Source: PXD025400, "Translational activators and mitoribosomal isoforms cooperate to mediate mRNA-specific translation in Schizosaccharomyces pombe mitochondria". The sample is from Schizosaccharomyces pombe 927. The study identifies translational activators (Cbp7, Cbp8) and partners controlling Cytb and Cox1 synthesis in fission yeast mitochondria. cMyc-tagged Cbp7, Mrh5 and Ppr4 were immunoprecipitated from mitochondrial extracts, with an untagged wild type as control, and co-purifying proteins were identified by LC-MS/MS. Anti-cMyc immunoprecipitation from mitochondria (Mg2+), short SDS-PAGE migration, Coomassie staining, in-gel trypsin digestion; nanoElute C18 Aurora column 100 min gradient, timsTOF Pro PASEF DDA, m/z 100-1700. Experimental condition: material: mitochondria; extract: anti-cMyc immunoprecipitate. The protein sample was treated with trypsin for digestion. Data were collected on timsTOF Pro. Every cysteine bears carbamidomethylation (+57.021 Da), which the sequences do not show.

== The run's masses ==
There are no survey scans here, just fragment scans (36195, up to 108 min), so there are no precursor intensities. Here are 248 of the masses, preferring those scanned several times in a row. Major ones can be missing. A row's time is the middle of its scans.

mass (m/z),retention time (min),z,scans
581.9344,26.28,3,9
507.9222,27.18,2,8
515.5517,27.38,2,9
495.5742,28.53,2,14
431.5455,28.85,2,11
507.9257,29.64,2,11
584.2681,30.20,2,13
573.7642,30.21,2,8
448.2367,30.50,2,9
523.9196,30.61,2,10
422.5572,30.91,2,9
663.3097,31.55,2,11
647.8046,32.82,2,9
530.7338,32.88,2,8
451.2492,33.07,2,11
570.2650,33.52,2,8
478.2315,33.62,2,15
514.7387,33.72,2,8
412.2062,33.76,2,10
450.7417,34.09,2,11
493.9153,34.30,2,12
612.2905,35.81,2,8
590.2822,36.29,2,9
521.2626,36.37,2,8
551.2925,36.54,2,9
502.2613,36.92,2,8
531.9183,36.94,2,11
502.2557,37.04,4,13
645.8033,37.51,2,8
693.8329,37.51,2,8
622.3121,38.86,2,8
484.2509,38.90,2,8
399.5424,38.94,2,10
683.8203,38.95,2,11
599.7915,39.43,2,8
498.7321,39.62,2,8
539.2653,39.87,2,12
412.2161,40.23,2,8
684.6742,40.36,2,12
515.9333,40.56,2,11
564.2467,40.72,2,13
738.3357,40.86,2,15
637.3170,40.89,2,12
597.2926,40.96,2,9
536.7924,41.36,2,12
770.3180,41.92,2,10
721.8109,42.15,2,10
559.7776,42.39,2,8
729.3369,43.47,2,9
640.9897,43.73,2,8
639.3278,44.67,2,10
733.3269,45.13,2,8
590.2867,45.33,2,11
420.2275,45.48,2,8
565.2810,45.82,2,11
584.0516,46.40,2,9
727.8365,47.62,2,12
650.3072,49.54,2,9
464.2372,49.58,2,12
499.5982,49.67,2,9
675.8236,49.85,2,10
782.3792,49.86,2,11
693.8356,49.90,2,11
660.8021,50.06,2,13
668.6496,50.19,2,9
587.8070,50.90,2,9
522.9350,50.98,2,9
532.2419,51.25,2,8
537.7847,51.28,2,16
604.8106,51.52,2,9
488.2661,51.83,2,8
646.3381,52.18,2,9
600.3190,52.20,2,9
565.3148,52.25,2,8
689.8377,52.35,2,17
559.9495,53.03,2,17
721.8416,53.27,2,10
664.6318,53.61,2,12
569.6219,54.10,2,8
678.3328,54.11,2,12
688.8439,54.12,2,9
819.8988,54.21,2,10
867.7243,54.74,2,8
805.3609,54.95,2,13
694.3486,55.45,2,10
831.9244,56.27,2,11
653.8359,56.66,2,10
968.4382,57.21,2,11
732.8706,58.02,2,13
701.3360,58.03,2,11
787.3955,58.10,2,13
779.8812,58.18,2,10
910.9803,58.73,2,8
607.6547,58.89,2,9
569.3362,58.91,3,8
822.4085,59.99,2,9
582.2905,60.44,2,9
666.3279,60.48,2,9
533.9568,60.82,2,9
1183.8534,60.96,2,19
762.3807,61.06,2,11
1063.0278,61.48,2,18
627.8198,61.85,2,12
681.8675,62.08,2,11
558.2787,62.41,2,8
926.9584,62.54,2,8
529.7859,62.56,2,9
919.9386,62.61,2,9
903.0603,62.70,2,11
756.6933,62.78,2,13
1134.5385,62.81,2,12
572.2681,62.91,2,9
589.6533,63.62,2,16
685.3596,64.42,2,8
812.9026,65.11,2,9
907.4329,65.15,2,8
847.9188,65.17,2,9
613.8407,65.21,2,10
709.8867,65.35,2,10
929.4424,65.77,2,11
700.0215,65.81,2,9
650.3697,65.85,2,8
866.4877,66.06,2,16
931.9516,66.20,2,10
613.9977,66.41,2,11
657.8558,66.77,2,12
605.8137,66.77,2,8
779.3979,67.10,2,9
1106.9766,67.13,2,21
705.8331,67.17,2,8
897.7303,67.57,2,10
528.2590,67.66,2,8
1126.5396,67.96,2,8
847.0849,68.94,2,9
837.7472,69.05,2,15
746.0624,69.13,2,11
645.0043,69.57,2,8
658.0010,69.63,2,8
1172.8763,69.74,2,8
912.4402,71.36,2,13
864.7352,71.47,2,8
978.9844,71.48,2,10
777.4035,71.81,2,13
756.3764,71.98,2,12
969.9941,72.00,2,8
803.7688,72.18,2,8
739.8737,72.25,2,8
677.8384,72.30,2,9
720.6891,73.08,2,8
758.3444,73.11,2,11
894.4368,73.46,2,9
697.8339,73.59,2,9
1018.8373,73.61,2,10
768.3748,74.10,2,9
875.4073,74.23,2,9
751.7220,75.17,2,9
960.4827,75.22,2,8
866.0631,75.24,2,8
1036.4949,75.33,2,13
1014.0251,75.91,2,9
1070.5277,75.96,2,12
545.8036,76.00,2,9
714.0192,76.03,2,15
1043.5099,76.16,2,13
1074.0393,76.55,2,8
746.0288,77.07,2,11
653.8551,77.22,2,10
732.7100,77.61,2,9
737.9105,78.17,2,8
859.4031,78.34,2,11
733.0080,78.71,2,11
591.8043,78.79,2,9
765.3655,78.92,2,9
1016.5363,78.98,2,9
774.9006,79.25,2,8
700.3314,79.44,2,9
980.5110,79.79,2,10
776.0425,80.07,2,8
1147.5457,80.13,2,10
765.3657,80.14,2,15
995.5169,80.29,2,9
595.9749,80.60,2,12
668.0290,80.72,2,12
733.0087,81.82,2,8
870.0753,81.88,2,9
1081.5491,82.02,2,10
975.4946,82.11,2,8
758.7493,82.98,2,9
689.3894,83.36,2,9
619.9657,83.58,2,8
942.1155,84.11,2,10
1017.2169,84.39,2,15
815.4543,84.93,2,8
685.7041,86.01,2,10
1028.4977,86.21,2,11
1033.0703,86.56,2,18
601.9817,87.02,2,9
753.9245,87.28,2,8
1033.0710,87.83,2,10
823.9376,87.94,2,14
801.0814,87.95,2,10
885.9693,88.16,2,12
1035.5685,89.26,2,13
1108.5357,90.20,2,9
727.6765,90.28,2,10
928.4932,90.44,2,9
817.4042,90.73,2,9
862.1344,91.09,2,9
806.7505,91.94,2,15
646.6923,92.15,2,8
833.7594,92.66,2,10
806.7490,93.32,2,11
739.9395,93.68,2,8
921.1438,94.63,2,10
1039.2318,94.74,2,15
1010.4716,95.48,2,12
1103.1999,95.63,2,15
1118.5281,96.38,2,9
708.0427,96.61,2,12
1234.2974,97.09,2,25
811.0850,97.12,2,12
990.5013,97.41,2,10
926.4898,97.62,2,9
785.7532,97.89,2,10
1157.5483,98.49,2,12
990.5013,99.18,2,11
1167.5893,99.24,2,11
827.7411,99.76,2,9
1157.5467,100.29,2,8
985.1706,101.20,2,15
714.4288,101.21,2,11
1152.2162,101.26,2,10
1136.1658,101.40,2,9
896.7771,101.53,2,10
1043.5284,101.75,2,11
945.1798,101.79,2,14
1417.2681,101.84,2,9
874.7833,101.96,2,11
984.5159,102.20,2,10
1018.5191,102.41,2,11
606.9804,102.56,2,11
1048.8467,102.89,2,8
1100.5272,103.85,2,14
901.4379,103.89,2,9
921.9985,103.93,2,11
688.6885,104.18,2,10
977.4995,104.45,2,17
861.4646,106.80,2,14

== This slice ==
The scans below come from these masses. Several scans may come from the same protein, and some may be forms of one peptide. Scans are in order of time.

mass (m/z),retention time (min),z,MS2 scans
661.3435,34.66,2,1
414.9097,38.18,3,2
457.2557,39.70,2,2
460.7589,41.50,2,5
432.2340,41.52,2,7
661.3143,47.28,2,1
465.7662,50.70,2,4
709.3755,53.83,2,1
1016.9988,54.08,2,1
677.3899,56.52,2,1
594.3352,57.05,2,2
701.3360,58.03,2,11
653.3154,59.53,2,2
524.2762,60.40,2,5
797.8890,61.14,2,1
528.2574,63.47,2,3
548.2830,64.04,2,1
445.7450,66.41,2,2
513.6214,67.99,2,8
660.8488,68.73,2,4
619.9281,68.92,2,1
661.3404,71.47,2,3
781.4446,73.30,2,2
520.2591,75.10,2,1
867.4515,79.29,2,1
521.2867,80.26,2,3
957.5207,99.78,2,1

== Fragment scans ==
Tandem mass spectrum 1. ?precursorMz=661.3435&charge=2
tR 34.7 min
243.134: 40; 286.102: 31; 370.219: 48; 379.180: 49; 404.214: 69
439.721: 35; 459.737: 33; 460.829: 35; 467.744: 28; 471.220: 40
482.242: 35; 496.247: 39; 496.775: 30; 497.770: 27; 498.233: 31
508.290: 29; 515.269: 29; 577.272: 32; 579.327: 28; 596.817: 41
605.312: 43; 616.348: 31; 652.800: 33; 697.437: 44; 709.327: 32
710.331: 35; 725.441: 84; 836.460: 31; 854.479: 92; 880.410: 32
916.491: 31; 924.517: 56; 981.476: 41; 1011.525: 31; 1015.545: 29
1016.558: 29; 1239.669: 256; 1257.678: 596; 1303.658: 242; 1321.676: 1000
Candidate: EIVNRIESSM[Oxidation]K [highly likely]
Identified fragments: 710.331 is y6, 596.817 is y10++, 243.134 is b2, 725.441 is b6, 854.479 is b7, 404.214 is y4-CH4SO, 1015.545 is y9-CH4SO, 836.460 is b7-H2O, 1011.525 is b9-NH3, 697.437 is a6, 1321.676 is parent

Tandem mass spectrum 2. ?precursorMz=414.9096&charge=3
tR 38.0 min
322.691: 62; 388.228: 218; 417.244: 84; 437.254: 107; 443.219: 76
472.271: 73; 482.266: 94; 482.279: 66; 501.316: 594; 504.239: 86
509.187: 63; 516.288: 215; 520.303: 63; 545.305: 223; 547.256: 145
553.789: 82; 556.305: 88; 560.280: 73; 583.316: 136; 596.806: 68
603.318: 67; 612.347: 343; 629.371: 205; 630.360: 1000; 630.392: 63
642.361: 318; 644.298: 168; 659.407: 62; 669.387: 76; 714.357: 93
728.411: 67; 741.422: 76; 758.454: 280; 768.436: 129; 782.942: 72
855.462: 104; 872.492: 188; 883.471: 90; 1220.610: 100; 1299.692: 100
Candidate: SVLANKEIVNR [almost certain]
Identified fragments: 388.228 is y3, 501.316 is y4, 630.360 is y5, 758.454 is y6, 872.492 is y7, 472.271 is y8++, 612.347 is y5-H2O, 741.422 is y6-NH3, 855.462 is y7-NH3, 520.303 is y9-NH3++

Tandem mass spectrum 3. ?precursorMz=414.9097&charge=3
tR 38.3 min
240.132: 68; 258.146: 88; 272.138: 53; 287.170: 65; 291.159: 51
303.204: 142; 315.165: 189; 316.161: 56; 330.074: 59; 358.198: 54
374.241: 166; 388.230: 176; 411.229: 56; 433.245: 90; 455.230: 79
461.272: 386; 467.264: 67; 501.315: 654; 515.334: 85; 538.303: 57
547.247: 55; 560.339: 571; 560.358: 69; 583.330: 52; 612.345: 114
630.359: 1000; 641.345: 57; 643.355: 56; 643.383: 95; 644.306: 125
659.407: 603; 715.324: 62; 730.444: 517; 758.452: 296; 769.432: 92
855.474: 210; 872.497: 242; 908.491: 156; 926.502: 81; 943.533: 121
The same precursor as scan 2 and at about the same time. Recurring here: scan 2's y3, y4, y5, y6 and y7.
Candidate: SVLANKEIVNR [almost certain]
Identified fragments: 388.230 is y3, 501.315 is y4, 630.359 is y5, 758.452 is y6, 872.497 is y7, 943.533 is y8, 272.138 is y2-NH3, 612.345 is y5-H2O, 855.474 is y7-NH3, 926.502 is y8-NH3, 467.264 is b5-H2O, 258.146 is KE internal
Likely interfering peptide: VAVVSAGVK, charge 2, m/z 415.26; its peaks: 303.204 is y3, 374.241 is y4, 461.272 is y5, 560.339 is y6, 659.407 is y7, 730.444 is y8

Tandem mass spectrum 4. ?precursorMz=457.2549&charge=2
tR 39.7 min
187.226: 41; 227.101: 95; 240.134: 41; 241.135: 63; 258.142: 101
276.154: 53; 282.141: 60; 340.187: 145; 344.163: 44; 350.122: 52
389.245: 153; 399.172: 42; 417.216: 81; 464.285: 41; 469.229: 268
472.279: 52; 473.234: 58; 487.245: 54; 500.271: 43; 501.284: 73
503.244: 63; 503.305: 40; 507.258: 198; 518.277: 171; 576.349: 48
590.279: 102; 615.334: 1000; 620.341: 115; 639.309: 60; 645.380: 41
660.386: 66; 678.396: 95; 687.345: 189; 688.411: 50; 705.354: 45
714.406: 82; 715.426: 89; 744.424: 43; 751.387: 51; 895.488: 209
Candidate: QAVPEIEK [almost certain]
Identified fragments: 276.154 is y2, 389.245 is y3, 518.277 is y4, 615.334 is y5, 714.406 is y6, 258.142 is y2-H2O, 500.271 is y4-H2O, 282.141 is b3-NH3, 507.258 is b5-H2O, 620.341 is b6-H2O, 227.101 is PE internal, 340.187 is PEI internal, 469.229 is PEIE internal

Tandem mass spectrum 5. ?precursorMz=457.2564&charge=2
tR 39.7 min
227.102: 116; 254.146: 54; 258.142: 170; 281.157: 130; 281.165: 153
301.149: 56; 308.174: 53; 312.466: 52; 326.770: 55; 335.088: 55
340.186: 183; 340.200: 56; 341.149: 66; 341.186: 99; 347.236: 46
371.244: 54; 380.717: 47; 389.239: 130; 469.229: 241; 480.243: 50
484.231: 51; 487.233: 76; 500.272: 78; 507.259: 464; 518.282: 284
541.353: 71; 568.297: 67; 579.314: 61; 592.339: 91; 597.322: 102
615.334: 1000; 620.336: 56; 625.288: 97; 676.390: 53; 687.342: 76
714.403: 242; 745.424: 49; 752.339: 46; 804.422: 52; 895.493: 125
The same precursor as scan 4 and at about the same time. The peaks in common include scan 4's y3, y4, y5 and y6.
Candidate: QAVPEIEK [almost certain]
Identified fragments: 389.239 is y3, 518.282 is y4, 615.334 is y5, 308.174 is y5++, 714.403 is y6, 258.142 is y2-H2O, 500.272 is y4-H2O, 597.322 is y5-H2O, 507.259 is b5-H2O, 620.336 is b6-H2O, 227.102 is PE internal, 340.186 is PEI internal, 469.229 is PEIE internal

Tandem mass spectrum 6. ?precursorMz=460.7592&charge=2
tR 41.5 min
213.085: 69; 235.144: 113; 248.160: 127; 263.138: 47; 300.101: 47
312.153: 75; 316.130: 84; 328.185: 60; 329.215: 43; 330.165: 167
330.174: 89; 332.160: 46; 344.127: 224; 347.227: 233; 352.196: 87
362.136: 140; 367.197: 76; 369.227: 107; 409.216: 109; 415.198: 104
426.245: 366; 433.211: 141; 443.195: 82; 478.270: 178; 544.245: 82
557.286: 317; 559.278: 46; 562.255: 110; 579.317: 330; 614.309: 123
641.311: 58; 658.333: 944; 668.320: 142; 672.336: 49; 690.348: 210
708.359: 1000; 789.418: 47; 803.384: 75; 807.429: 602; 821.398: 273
Candidate: IVETMVTK [almost certain]
Identified fragments: 248.160 is y2, 347.227 is y3, 478.270 is y4, 579.317 is y5, 708.359 is y6, 807.429 is y7, 329.215 is y3-H2O, 690.348 is y6-H2O, 789.418 is y7-H2O, 312.153 is VET-H2O internal, 330.165 is VET internal, 344.127 is ETM-H2O internal, 362.136 is ETM internal, 433.211 is TMVT internal
Likely interfering peptide: VYTMGPPR, charge 2, m/z 460.73; its peaks: 263.138 is b2, 369.227 is y3, 426.245 is y4, 557.286 is y5, 658.333 is y6, 821.398 is y7

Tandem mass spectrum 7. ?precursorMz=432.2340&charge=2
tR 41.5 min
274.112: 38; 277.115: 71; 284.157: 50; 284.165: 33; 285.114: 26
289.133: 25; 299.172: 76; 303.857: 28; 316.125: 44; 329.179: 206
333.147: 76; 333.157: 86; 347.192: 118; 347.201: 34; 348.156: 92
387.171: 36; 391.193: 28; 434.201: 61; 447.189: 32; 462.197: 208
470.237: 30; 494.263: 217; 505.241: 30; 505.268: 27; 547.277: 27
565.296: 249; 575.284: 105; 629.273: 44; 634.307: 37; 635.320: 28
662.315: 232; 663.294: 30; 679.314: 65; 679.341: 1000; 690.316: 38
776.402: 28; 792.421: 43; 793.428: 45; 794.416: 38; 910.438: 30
Candidate: AINAFEAK [almost certain]
Identified fragments: 347.192 is y3, 494.263 is y4, 565.296 is y5, 679.341 is y6, 792.421 is y7, 299.172 is b3, 329.179 is y3-H2O, 662.315 is y6-NH3, 333.157 is NAF internal, 348.156 is AFE internal, 462.197 is NAFE internal

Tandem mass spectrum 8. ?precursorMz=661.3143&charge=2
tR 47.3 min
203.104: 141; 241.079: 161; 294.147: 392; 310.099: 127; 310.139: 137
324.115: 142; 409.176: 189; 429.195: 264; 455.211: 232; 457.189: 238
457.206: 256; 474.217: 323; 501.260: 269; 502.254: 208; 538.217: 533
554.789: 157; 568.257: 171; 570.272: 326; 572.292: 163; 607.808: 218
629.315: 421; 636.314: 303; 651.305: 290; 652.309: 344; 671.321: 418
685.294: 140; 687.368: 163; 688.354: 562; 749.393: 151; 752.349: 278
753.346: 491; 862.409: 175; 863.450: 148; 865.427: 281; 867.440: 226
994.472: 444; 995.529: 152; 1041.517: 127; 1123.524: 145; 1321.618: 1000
Candidate: PTEEITIEDM[Oxidation]K [almost certain]
Identified fragments: 294.147 is y2, 409.176 is y3, 538.217 is y4, 651.305 is y5, 752.349 is y6, 865.427 is y7, 994.472 is y8, 1123.524 is y9, 457.189 is b4, 570.272 is b5, 671.321 is b6, 474.217 is y4-CH4SO, 310.139 is b3-H2O, 429.195 is a4, 629.315 is parent-CH4SO++, 652.309 is parent-H2O++, 1321.618 is parent

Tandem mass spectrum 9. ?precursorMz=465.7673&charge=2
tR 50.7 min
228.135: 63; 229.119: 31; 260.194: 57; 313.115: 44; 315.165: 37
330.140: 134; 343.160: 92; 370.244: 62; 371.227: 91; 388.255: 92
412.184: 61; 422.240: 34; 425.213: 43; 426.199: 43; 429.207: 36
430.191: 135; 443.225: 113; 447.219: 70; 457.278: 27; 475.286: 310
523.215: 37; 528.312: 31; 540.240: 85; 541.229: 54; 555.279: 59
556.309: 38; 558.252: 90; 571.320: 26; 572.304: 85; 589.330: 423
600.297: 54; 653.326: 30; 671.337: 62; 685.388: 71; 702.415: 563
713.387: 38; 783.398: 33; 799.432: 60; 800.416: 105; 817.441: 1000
Candidate: IDLNSQLK [almost certain]
Identified fragments: 260.194 is y2, 388.255 is y3, 475.286 is y4, 589.330 is y5, 702.415 is y6, 817.441 is y7, 229.119 is b2, 671.337 is b6, 370.244 is y3-H2O, 371.227 is y3-NH3, 457.278 is y4-H2O, 571.320 is y5-H2O, 572.304 is y5-NH3, 685.388 is y6-NH3, 799.432 is y7-H2O, 800.416 is y7-NH3, 653.326 is b6-H2O, 228.135 is LN internal, 315.165 is LNS internal, 330.140 is NSQ internal, 343.160 is DLN internal, 430.191 is DLNS internal, 443.225 is LNSQ internal

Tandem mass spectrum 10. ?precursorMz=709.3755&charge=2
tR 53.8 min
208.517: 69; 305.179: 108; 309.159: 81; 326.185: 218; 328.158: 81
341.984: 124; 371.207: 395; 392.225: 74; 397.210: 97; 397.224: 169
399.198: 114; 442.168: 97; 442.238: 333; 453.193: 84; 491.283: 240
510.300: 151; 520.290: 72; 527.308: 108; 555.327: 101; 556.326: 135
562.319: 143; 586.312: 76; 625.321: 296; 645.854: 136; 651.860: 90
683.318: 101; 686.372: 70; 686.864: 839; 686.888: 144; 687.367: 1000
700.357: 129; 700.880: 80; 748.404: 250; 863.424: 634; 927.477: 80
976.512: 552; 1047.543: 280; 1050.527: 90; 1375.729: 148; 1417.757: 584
Candidate: no peptide assigned

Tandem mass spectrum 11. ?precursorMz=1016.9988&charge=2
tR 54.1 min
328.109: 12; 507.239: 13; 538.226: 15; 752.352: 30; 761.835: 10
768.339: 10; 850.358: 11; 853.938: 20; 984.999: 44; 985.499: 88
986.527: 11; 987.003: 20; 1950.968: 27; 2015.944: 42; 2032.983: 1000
Candidate: NIEQARPTEEITIEDM[Oxidation]K [about even]
Identified fragments: 538.226 is y4, 752.352 is y6, 984.999 is parent-CH4SO++, 2032.983 is parent, 985.499 is parent-CH4SO++ M+1

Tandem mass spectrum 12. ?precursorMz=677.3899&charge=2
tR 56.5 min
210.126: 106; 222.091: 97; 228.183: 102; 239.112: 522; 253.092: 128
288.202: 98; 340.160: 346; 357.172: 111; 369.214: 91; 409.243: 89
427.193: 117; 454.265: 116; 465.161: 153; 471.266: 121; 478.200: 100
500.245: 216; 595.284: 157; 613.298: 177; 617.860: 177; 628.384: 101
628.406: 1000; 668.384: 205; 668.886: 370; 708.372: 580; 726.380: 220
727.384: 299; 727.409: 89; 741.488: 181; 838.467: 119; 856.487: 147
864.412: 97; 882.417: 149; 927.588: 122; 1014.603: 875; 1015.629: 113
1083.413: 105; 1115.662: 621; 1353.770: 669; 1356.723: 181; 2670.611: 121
Candidate: THTSSVLPGTILK [highly likely]
Identified fragments: 628.406 is y6, 741.488 is y7, 927.588 is y9, 1014.603 is y10, 1115.662 is y11, 239.112 is b2, 340.160 is b3, 427.193 is b4, 613.298 is b6, 726.380 is b7, 617.860 is y12-H2O++, 595.284 is b6-H2O, 708.372 is b7-H2O, 668.384 is parent-H2O++, 668.886 is parent-NH3++, 1353.770 is parent, 369.214 is LPGT internal

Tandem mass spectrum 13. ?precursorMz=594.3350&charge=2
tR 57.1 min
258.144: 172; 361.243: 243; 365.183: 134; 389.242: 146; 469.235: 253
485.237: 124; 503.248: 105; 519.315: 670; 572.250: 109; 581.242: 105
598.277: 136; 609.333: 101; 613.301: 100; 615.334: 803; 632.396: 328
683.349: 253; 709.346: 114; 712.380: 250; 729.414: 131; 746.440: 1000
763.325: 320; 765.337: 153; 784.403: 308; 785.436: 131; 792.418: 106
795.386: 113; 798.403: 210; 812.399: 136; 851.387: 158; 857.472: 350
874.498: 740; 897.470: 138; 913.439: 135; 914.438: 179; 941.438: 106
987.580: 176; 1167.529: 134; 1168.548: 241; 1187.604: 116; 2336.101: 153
Candidate: AELQNLSATLK [almost certain]
Identified fragments: 361.243 is y3, 519.315 is y5, 632.396 is y6, 746.440 is y7, 874.498 is y8, 987.580 is y9, 729.414 is y7-NH3, 857.472 is y8-NH3, 485.237 is ELQN internal

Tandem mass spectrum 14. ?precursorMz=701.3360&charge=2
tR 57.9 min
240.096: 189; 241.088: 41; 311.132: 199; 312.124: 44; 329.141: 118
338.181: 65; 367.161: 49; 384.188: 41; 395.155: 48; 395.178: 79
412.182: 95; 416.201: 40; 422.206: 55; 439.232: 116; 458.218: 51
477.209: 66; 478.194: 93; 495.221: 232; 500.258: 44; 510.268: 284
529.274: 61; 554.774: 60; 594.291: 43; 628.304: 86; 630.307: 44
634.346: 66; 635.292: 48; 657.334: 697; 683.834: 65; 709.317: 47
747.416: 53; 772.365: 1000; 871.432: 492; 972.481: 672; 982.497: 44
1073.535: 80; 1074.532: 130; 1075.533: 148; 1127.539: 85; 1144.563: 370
Candidate: EQATTVDFATYR [almost certain]
Identified fragments: 338.181 is y2, 439.232 is y3, 510.268 is y4, 657.334 is y5, 772.365 is y6, 871.432 is y7, 972.481 is y8, 1073.535 is y9, 1144.563 is y10, 329.141 is b3, 630.307 is b6, 422.206 is y3-NH3, 1127.539 is y10-NH3, 628.304 is y11-NH3++, 240.096 is b2-H2O, 311.132 is b3-H2O, 312.124 is b3-NH3, 412.182 is b4-H2O

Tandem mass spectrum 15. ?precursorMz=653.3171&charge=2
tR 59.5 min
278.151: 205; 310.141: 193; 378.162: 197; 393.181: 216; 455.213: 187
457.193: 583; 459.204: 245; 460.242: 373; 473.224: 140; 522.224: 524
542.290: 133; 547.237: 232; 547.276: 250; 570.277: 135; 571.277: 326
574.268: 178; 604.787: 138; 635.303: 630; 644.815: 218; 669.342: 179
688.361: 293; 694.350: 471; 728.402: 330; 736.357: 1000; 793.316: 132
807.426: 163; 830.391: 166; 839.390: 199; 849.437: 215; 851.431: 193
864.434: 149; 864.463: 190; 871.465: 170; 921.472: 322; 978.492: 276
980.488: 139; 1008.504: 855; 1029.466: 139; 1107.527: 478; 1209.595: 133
Relative to scan 8, the neutral mass is about 15.99 Da lighter. Recurring here: scan 8's b4 and b5. Moved by the same mass: that scan's y2 to 278.151, y3 to 393.181, y4 to 522.224, y5 to 635.303, y6 to 736.357.
Candidate: PTEEITIEDMK [almost certain]
Identified fragments: 278.151 is y2, 393.181 is y3, 522.224 is y4, 635.303 is y5, 736.357 is y6, 849.437 is y7, 978.492 is y8, 1107.527 is y9, 604.787 is y10++, 457.193 is b4, 570.277 is b5, 310.141 is b3-H2O, 473.224 is TEEI internal

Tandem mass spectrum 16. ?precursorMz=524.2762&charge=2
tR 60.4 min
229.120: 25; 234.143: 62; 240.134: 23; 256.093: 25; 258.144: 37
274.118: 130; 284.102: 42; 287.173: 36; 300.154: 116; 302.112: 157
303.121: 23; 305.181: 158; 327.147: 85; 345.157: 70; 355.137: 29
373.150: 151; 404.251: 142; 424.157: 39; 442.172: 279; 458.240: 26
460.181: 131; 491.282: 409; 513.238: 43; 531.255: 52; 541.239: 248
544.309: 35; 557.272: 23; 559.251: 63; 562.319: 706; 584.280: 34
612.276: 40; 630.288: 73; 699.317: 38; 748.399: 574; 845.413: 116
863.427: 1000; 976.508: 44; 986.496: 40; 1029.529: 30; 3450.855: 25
Candidate: AIDWASVASK [almost certain]
Identified fragments: 234.143 is y2, 305.181 is y3, 404.251 is y4, 491.282 is y5, 562.319 is y6, 748.399 is y7, 863.427 is y8, 976.508 is y9, 300.154 is b3, 557.272 is b5, 287.173 is y3-H2O, 544.309 is y6-H2O, 845.413 is y8-H2O, 229.120 is ID internal, 240.134 is ASV-H2O internal, 258.144 is ASV internal, 274.118 is DW-CO internal, 302.112 is DW internal, 327.147 is WAS-H2O internal, 345.157 is WAS internal, 373.150 is DWA internal, 460.181 is DWAS internal

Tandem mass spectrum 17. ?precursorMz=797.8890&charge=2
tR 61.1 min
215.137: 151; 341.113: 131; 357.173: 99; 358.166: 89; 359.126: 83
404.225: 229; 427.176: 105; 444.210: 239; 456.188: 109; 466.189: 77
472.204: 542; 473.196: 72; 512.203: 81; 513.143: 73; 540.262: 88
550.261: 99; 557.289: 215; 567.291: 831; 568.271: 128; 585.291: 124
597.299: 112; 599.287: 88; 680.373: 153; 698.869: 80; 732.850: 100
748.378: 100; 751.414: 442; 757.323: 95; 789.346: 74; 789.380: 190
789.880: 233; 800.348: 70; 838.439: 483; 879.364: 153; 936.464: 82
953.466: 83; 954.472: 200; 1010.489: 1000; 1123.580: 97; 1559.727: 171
Candidate: IEDNLGDSAIYAGTR [almost certain]
Identified fragments: 404.225 is y4, 567.291 is y5, 680.373 is y6, 751.414 is y7, 838.439 is y8, 953.466 is y9, 1010.489 is y10, 1123.580 is y11, 358.166 is b3, 472.204 is b4, 585.291 is b5, 757.323 is b7, 550.261 is y5-NH3, 568.271 is b5-NH3, 215.137 is a2, 444.210 is a4, 789.380 is parent-NH3++, 789.880 is parent-NH3++ M+1

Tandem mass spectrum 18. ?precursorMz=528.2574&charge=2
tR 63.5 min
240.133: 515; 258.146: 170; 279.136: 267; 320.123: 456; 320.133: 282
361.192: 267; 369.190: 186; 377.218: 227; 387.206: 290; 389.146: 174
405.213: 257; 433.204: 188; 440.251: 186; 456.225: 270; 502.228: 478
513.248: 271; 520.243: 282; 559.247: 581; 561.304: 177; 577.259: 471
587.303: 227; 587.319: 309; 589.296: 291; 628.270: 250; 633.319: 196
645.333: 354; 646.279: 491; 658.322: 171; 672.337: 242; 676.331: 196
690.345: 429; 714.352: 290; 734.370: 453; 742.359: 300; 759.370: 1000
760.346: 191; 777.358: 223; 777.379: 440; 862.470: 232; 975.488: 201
Candidate: EKFGDLSIM[Oxidation] [almost certain]
Identified fragments: 279.136 is y2, 258.146 is b2, 405.213 is b3, 577.259 is b5, 690.345 is b6, 777.379 is b7, 587.303 is y6-CH4SO, 734.370 is y7-CH4SO, 862.470 is y8-CH4SO, 240.133 is b2-H2O, 387.206 is b3-H2O, 559.247 is b5-H2O, 672.337 is b6-H2O, 759.370 is b7-H2O, 760.346 is b7-NH3, 377.218 is a3, 320.123 is FGD internal

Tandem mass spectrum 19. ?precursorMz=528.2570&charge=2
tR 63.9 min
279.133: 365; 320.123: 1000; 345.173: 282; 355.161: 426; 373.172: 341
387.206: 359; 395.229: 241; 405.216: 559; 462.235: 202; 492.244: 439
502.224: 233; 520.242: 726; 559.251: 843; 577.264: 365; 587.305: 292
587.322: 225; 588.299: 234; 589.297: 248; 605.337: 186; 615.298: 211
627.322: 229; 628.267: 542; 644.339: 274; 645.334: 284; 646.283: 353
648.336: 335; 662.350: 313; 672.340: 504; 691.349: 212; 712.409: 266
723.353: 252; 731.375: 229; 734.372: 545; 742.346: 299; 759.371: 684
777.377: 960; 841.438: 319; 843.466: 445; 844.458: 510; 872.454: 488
Same precursor as scan 18 and at about the same time. Shared peaks include scan 18's b3, b5, b7 and y2.
Candidate: EKFGDLSIM[Oxidation] [almost certain]
Identified fragments: 279.133 is y2, 405.216 is b3, 462.235 is b4, 577.264 is b5, 777.377 is b7, 587.305 is y6-CH4SO, 734.372 is y7-CH4SO, 387.206 is b3-H2O, 559.251 is b5-H2O, 672.340 is b6-H2O, 759.371 is b7-H2O, 872.454 is b8-H2O, 320.123 is FGD internal, 373.172 is GDLS internal

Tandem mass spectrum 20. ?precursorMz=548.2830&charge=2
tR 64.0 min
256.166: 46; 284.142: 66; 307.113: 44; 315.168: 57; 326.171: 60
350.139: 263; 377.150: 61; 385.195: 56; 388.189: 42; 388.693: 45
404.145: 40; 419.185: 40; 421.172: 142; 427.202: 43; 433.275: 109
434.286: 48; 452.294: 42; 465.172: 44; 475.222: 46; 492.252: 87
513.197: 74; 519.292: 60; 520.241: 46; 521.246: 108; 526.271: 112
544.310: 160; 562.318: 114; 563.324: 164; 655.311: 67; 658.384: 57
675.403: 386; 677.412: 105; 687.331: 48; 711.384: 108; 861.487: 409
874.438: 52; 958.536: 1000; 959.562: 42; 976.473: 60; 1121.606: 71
Candidate: AADYIKSNTL [about even]
Identified fragments: 562.318 is y5, 675.403 is y6, 421.172 is b4, 544.310 is y5-H2O, 658.384 is y6-NH3

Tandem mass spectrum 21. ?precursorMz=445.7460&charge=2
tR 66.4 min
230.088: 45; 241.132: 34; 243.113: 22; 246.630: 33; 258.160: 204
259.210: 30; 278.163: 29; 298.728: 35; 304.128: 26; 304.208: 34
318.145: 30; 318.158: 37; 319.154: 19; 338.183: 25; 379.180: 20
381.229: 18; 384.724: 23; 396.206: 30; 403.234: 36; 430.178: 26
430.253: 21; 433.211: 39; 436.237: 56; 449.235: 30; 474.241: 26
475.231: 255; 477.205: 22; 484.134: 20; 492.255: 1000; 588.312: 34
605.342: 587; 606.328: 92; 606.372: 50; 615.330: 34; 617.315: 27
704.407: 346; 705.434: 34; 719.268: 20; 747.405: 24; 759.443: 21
Candidate: WVIPGYR [almost certain]
Identified fragments: 338.183 is y2, 492.255 is y4, 246.630 is y4++, 605.342 is y5, 704.407 is y6, 474.241 is y4-H2O, 475.231 is y4-NH3, 588.312 is y5-NH3, 381.229 is b3-H2O, 258.160 is a2, 318.145 is PGY internal

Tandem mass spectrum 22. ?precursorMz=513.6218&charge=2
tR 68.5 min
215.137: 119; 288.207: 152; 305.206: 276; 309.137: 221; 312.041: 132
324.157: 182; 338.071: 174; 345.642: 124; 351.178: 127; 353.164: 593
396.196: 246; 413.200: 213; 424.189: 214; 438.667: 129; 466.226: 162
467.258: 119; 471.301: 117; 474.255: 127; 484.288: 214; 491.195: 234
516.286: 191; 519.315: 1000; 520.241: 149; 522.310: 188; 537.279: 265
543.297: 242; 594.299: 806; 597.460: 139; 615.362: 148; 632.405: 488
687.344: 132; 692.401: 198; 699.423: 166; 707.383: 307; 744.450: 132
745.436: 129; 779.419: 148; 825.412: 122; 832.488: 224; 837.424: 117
Candidate: no reliable match

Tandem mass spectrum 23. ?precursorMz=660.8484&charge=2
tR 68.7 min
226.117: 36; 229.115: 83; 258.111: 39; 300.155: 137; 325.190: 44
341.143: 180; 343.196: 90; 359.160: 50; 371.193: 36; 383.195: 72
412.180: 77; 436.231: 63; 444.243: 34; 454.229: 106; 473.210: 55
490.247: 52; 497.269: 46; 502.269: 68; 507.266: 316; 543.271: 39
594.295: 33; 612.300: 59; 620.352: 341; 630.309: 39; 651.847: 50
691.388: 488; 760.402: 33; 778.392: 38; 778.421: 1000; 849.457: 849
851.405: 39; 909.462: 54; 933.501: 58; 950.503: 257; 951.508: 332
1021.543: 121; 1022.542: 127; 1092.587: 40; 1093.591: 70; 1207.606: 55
Candidate: LDAATASAIANFR [almost certain]
Identified fragments: 436.231 is y3, 507.266 is y4, 620.352 is y5, 691.388 is y6, 778.421 is y7, 849.457 is y8, 950.503 is y9, 1021.543 is y10, 1092.587 is y11, 1207.606 is y12, 229.115 is b2, 300.155 is b3, 371.193 is b4, 630.309 is b7, 502.269 is y10-H2O++, 454.229 is b5-H2O, 612.300 is b7-H2O, 343.196 is a4, 651.847 is parent-H2O++, 1022.542 is y10 M+1

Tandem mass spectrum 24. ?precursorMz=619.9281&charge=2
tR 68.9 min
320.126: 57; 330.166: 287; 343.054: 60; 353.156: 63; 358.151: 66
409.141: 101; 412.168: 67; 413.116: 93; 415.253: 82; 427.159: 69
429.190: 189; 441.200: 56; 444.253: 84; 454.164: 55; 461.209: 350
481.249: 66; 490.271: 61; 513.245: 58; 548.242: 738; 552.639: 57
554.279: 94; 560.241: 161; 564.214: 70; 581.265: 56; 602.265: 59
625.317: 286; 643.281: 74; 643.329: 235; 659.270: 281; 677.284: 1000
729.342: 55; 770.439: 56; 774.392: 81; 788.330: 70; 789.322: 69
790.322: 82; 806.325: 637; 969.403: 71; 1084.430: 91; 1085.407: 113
Candidate: no reliable match

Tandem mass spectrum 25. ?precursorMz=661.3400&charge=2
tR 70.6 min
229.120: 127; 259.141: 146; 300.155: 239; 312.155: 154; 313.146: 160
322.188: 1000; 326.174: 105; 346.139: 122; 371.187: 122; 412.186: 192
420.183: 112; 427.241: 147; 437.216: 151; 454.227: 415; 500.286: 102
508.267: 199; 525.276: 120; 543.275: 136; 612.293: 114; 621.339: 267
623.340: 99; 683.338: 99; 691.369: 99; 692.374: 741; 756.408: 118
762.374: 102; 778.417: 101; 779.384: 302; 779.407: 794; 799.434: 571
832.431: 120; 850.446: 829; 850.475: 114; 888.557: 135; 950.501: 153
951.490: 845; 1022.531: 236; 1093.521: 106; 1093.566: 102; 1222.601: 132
Compared with scan 23, this peptide measures about 0.98 Da heavier. Shared peaks include that scan's b2 and b3. Moved by the same mass: that scan's y3 to 437.216, y5 to 621.339, y6 to 692.374, y7 to 779.407, y8 to 850.446.
Candidate: LDAATASAIAN[Deamidated]FR [almost certain]
Identified fragments: 322.188 is y2, 437.216 is y3, 621.339 is y5, 692.374 is y6, 779.407 is y7, 850.446 is y8, 951.490 is y9, 1022.531 is y10, 1093.566 is y11, 229.120 is b2, 300.155 is b3, 543.275 is b6, 420.183 is y3-NH3, 762.374 is y7-NH3, 832.431 is y8-H2O, 454.227 is b5-H2O, 525.276 is b6-H2O, 612.293 is b7-H2O, 683.338 is b8-H2O

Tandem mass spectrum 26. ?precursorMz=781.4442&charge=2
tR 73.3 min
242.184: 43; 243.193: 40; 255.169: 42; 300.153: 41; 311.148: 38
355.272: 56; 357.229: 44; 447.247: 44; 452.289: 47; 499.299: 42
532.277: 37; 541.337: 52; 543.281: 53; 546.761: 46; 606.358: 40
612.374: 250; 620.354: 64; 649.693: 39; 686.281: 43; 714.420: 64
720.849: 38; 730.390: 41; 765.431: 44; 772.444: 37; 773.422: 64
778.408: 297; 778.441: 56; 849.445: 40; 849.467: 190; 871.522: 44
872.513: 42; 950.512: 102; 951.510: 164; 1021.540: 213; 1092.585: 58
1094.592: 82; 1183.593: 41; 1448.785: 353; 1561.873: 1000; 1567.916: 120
Against scan 23, the neutral mass is about 241.19 Da heavier. Recurring here: that scan's y5, y8, y9, y10 and y11. Moved by the same mass: that scan's b3 to 541.337 (b5 here), b4 to 612.374 (b6 here), y12 to 1448.785 (y14 here).
Candidate: LKLDAATASAIANFR [almost certain]
Identified fragments: 620.354 is y5, 849.467 is y8, 950.512 is y9, 1021.540 is y10, 1092.585 is y11, 1448.785 is y14, 242.184 is b2, 355.272 is b3, 541.337 is b5, 612.374 is b6, 452.289 is b4-H2O, 772.444 is parent-H2O++, 1561.873 is parent

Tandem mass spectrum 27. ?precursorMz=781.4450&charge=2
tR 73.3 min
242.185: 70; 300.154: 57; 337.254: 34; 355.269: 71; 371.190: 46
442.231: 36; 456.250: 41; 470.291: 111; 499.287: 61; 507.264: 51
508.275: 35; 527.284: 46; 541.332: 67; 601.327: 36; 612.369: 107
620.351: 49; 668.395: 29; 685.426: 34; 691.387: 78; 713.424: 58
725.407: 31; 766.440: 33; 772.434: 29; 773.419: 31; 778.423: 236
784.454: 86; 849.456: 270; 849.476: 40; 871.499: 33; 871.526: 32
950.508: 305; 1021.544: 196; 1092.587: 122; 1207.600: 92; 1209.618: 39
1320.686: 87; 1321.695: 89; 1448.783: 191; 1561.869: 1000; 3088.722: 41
The same precursor as scan 26 and at about the same time. Recurring here: scan 26's b5, b6, y5, y8, y9, y10, y11 and y14.
Candidate: LKLDAATASAIANFR [almost certain]
Identified fragments: 507.264 is y4, 620.351 is y5, 691.387 is y6, 778.423 is y7, 849.456 is y8, 950.508 is y9, 1021.544 is y10, 1092.587 is y11, 1207.600 is y12, 1320.686 is y13, 1448.783 is y14, 242.185 is b2, 355.269 is b3, 470.291 is b4, 541.332 is b5, 612.369 is b6, 713.424 is b7, 784.454 is b8, 871.499 is b9, 337.254 is b3-H2O, 766.440 is b8-H2O, 685.426 is a7, 772.434 is parent-H2O++, 1561.869 is parent, 300.154 is LDA internal, 371.190 is LDAA internal, 1321.695 is y13 M+1

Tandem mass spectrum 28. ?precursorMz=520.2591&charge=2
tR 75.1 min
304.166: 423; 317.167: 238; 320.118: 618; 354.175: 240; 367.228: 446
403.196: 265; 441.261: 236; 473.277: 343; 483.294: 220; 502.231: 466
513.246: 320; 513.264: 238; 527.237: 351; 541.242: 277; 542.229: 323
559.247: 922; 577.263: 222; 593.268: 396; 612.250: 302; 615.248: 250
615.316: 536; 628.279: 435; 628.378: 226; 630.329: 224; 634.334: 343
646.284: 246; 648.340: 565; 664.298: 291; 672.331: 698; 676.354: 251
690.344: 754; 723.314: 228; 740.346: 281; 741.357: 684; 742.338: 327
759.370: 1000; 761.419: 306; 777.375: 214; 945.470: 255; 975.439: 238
Relative to scan 18, this peptide measures about 16.00 Da lighter. Shared peaks include that scan's b5, b6 and b7.
Candidate: EKFGDLSIM [highly likely]
Identified fragments: 577.263 is b5, 690.344 is b6, 777.375 is b7, 559.247 is b5-H2O, 672.331 is b6-H2O, 759.370 is b7-H2O

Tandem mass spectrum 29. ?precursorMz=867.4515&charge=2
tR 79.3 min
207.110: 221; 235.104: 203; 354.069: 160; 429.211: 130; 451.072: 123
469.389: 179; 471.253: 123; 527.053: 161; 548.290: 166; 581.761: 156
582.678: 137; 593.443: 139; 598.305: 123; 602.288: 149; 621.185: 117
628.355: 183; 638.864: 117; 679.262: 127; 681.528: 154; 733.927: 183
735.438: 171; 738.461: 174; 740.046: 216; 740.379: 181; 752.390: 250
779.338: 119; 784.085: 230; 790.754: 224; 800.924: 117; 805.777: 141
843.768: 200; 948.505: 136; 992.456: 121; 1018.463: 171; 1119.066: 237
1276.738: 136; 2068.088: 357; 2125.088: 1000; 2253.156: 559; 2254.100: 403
Candidate: unassigned

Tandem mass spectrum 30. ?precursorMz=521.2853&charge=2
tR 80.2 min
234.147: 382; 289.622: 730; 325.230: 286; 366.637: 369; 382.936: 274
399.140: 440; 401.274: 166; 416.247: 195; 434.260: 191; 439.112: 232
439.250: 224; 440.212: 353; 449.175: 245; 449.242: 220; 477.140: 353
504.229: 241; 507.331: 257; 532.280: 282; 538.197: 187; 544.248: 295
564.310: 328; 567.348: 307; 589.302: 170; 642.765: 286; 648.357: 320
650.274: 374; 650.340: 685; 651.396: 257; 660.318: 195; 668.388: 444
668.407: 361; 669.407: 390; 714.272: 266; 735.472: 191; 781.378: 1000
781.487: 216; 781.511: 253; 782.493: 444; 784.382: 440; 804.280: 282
Candidate: not identified

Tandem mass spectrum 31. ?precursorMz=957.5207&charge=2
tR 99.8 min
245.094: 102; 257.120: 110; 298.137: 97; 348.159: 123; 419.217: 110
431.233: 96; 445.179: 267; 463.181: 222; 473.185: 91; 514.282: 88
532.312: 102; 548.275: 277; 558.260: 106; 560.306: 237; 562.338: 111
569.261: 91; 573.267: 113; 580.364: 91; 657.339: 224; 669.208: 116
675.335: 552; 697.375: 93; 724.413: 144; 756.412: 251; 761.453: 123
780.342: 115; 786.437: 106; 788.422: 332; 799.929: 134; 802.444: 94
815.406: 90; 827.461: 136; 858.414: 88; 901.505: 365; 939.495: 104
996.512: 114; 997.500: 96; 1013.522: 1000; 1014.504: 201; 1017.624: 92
Candidate: TLTANVTSLALGPVQEGSR [about even]
Identified fragments: 675.335 is y6, 1013.522 is y10, 799.929 is y16++, 788.422 is b8, 901.505 is b9, 558.260 is y5-H2O, 657.339 is y6-H2O, 996.512 is y10-NH3

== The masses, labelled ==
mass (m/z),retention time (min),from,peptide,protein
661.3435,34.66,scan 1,EIVNRIESSM[Oxidation]K,atp7
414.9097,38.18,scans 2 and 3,SVLANKEIVNR,atp7
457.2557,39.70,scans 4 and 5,QAVPEIEK,atp7
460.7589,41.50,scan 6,IVETMVTK,atp7
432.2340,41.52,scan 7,AINAFEAK,atp7
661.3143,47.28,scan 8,PTEEITIEDM[Oxidation]K,atp7
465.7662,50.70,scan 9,IDLNSQLK,atp7
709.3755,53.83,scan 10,no label,-
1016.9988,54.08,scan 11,NIEQARPTEEITIEDM[Oxidation]K (uncertain),"atp7, if the peptide is right"
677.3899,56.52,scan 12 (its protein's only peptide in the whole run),THTSSVLPGTILK,mrpl37 (rests on one peptide)
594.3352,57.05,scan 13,AELQNLSATLK,atp7
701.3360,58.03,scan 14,EQATTVDFATYR,atp7
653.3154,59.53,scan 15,PTEEITIEDMK,atp7
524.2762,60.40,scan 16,AIDWASVASK,atp7
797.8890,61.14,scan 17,IEDNLGDSAIYAGTR,eno102
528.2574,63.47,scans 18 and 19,EKFGDLSIM[Oxidation],atp7
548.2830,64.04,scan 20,AADYIKSNTL (uncertain),"eno102, if the peptide is right"
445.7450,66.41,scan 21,WVIPGYR,atp7
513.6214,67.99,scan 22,no label,-
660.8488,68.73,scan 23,LDAATASAIANFR,atp7
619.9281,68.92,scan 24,no label,-
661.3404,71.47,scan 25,LDAATASAIAN[Deamidated]FR,atp7
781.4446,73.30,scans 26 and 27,LKLDAATASAIANFR,atp7
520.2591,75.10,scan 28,EKFGDLSIM,atp7
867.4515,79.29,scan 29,no label,-
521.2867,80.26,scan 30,no label,-
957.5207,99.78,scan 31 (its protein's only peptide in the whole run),TLTANVTSLALGPVQEGSR (uncertain),"prp12, if the peptide is right (rests on one peptide)"

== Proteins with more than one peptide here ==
- Scans 1, 2, 3, 4, 5, 6, 7, 8, 9, 13, 14, 15, 16, 18, 19, 21, 23, 25, 26, 27 and 28: 14 peptides of ATP synthase subunit d, mitochondrial (atp7, O94390). These scans cover residues 11-35, 50-78, 85-100, 114-124, 131-157 and 160-175 of its 175 residues. Scan 11 may belong here too.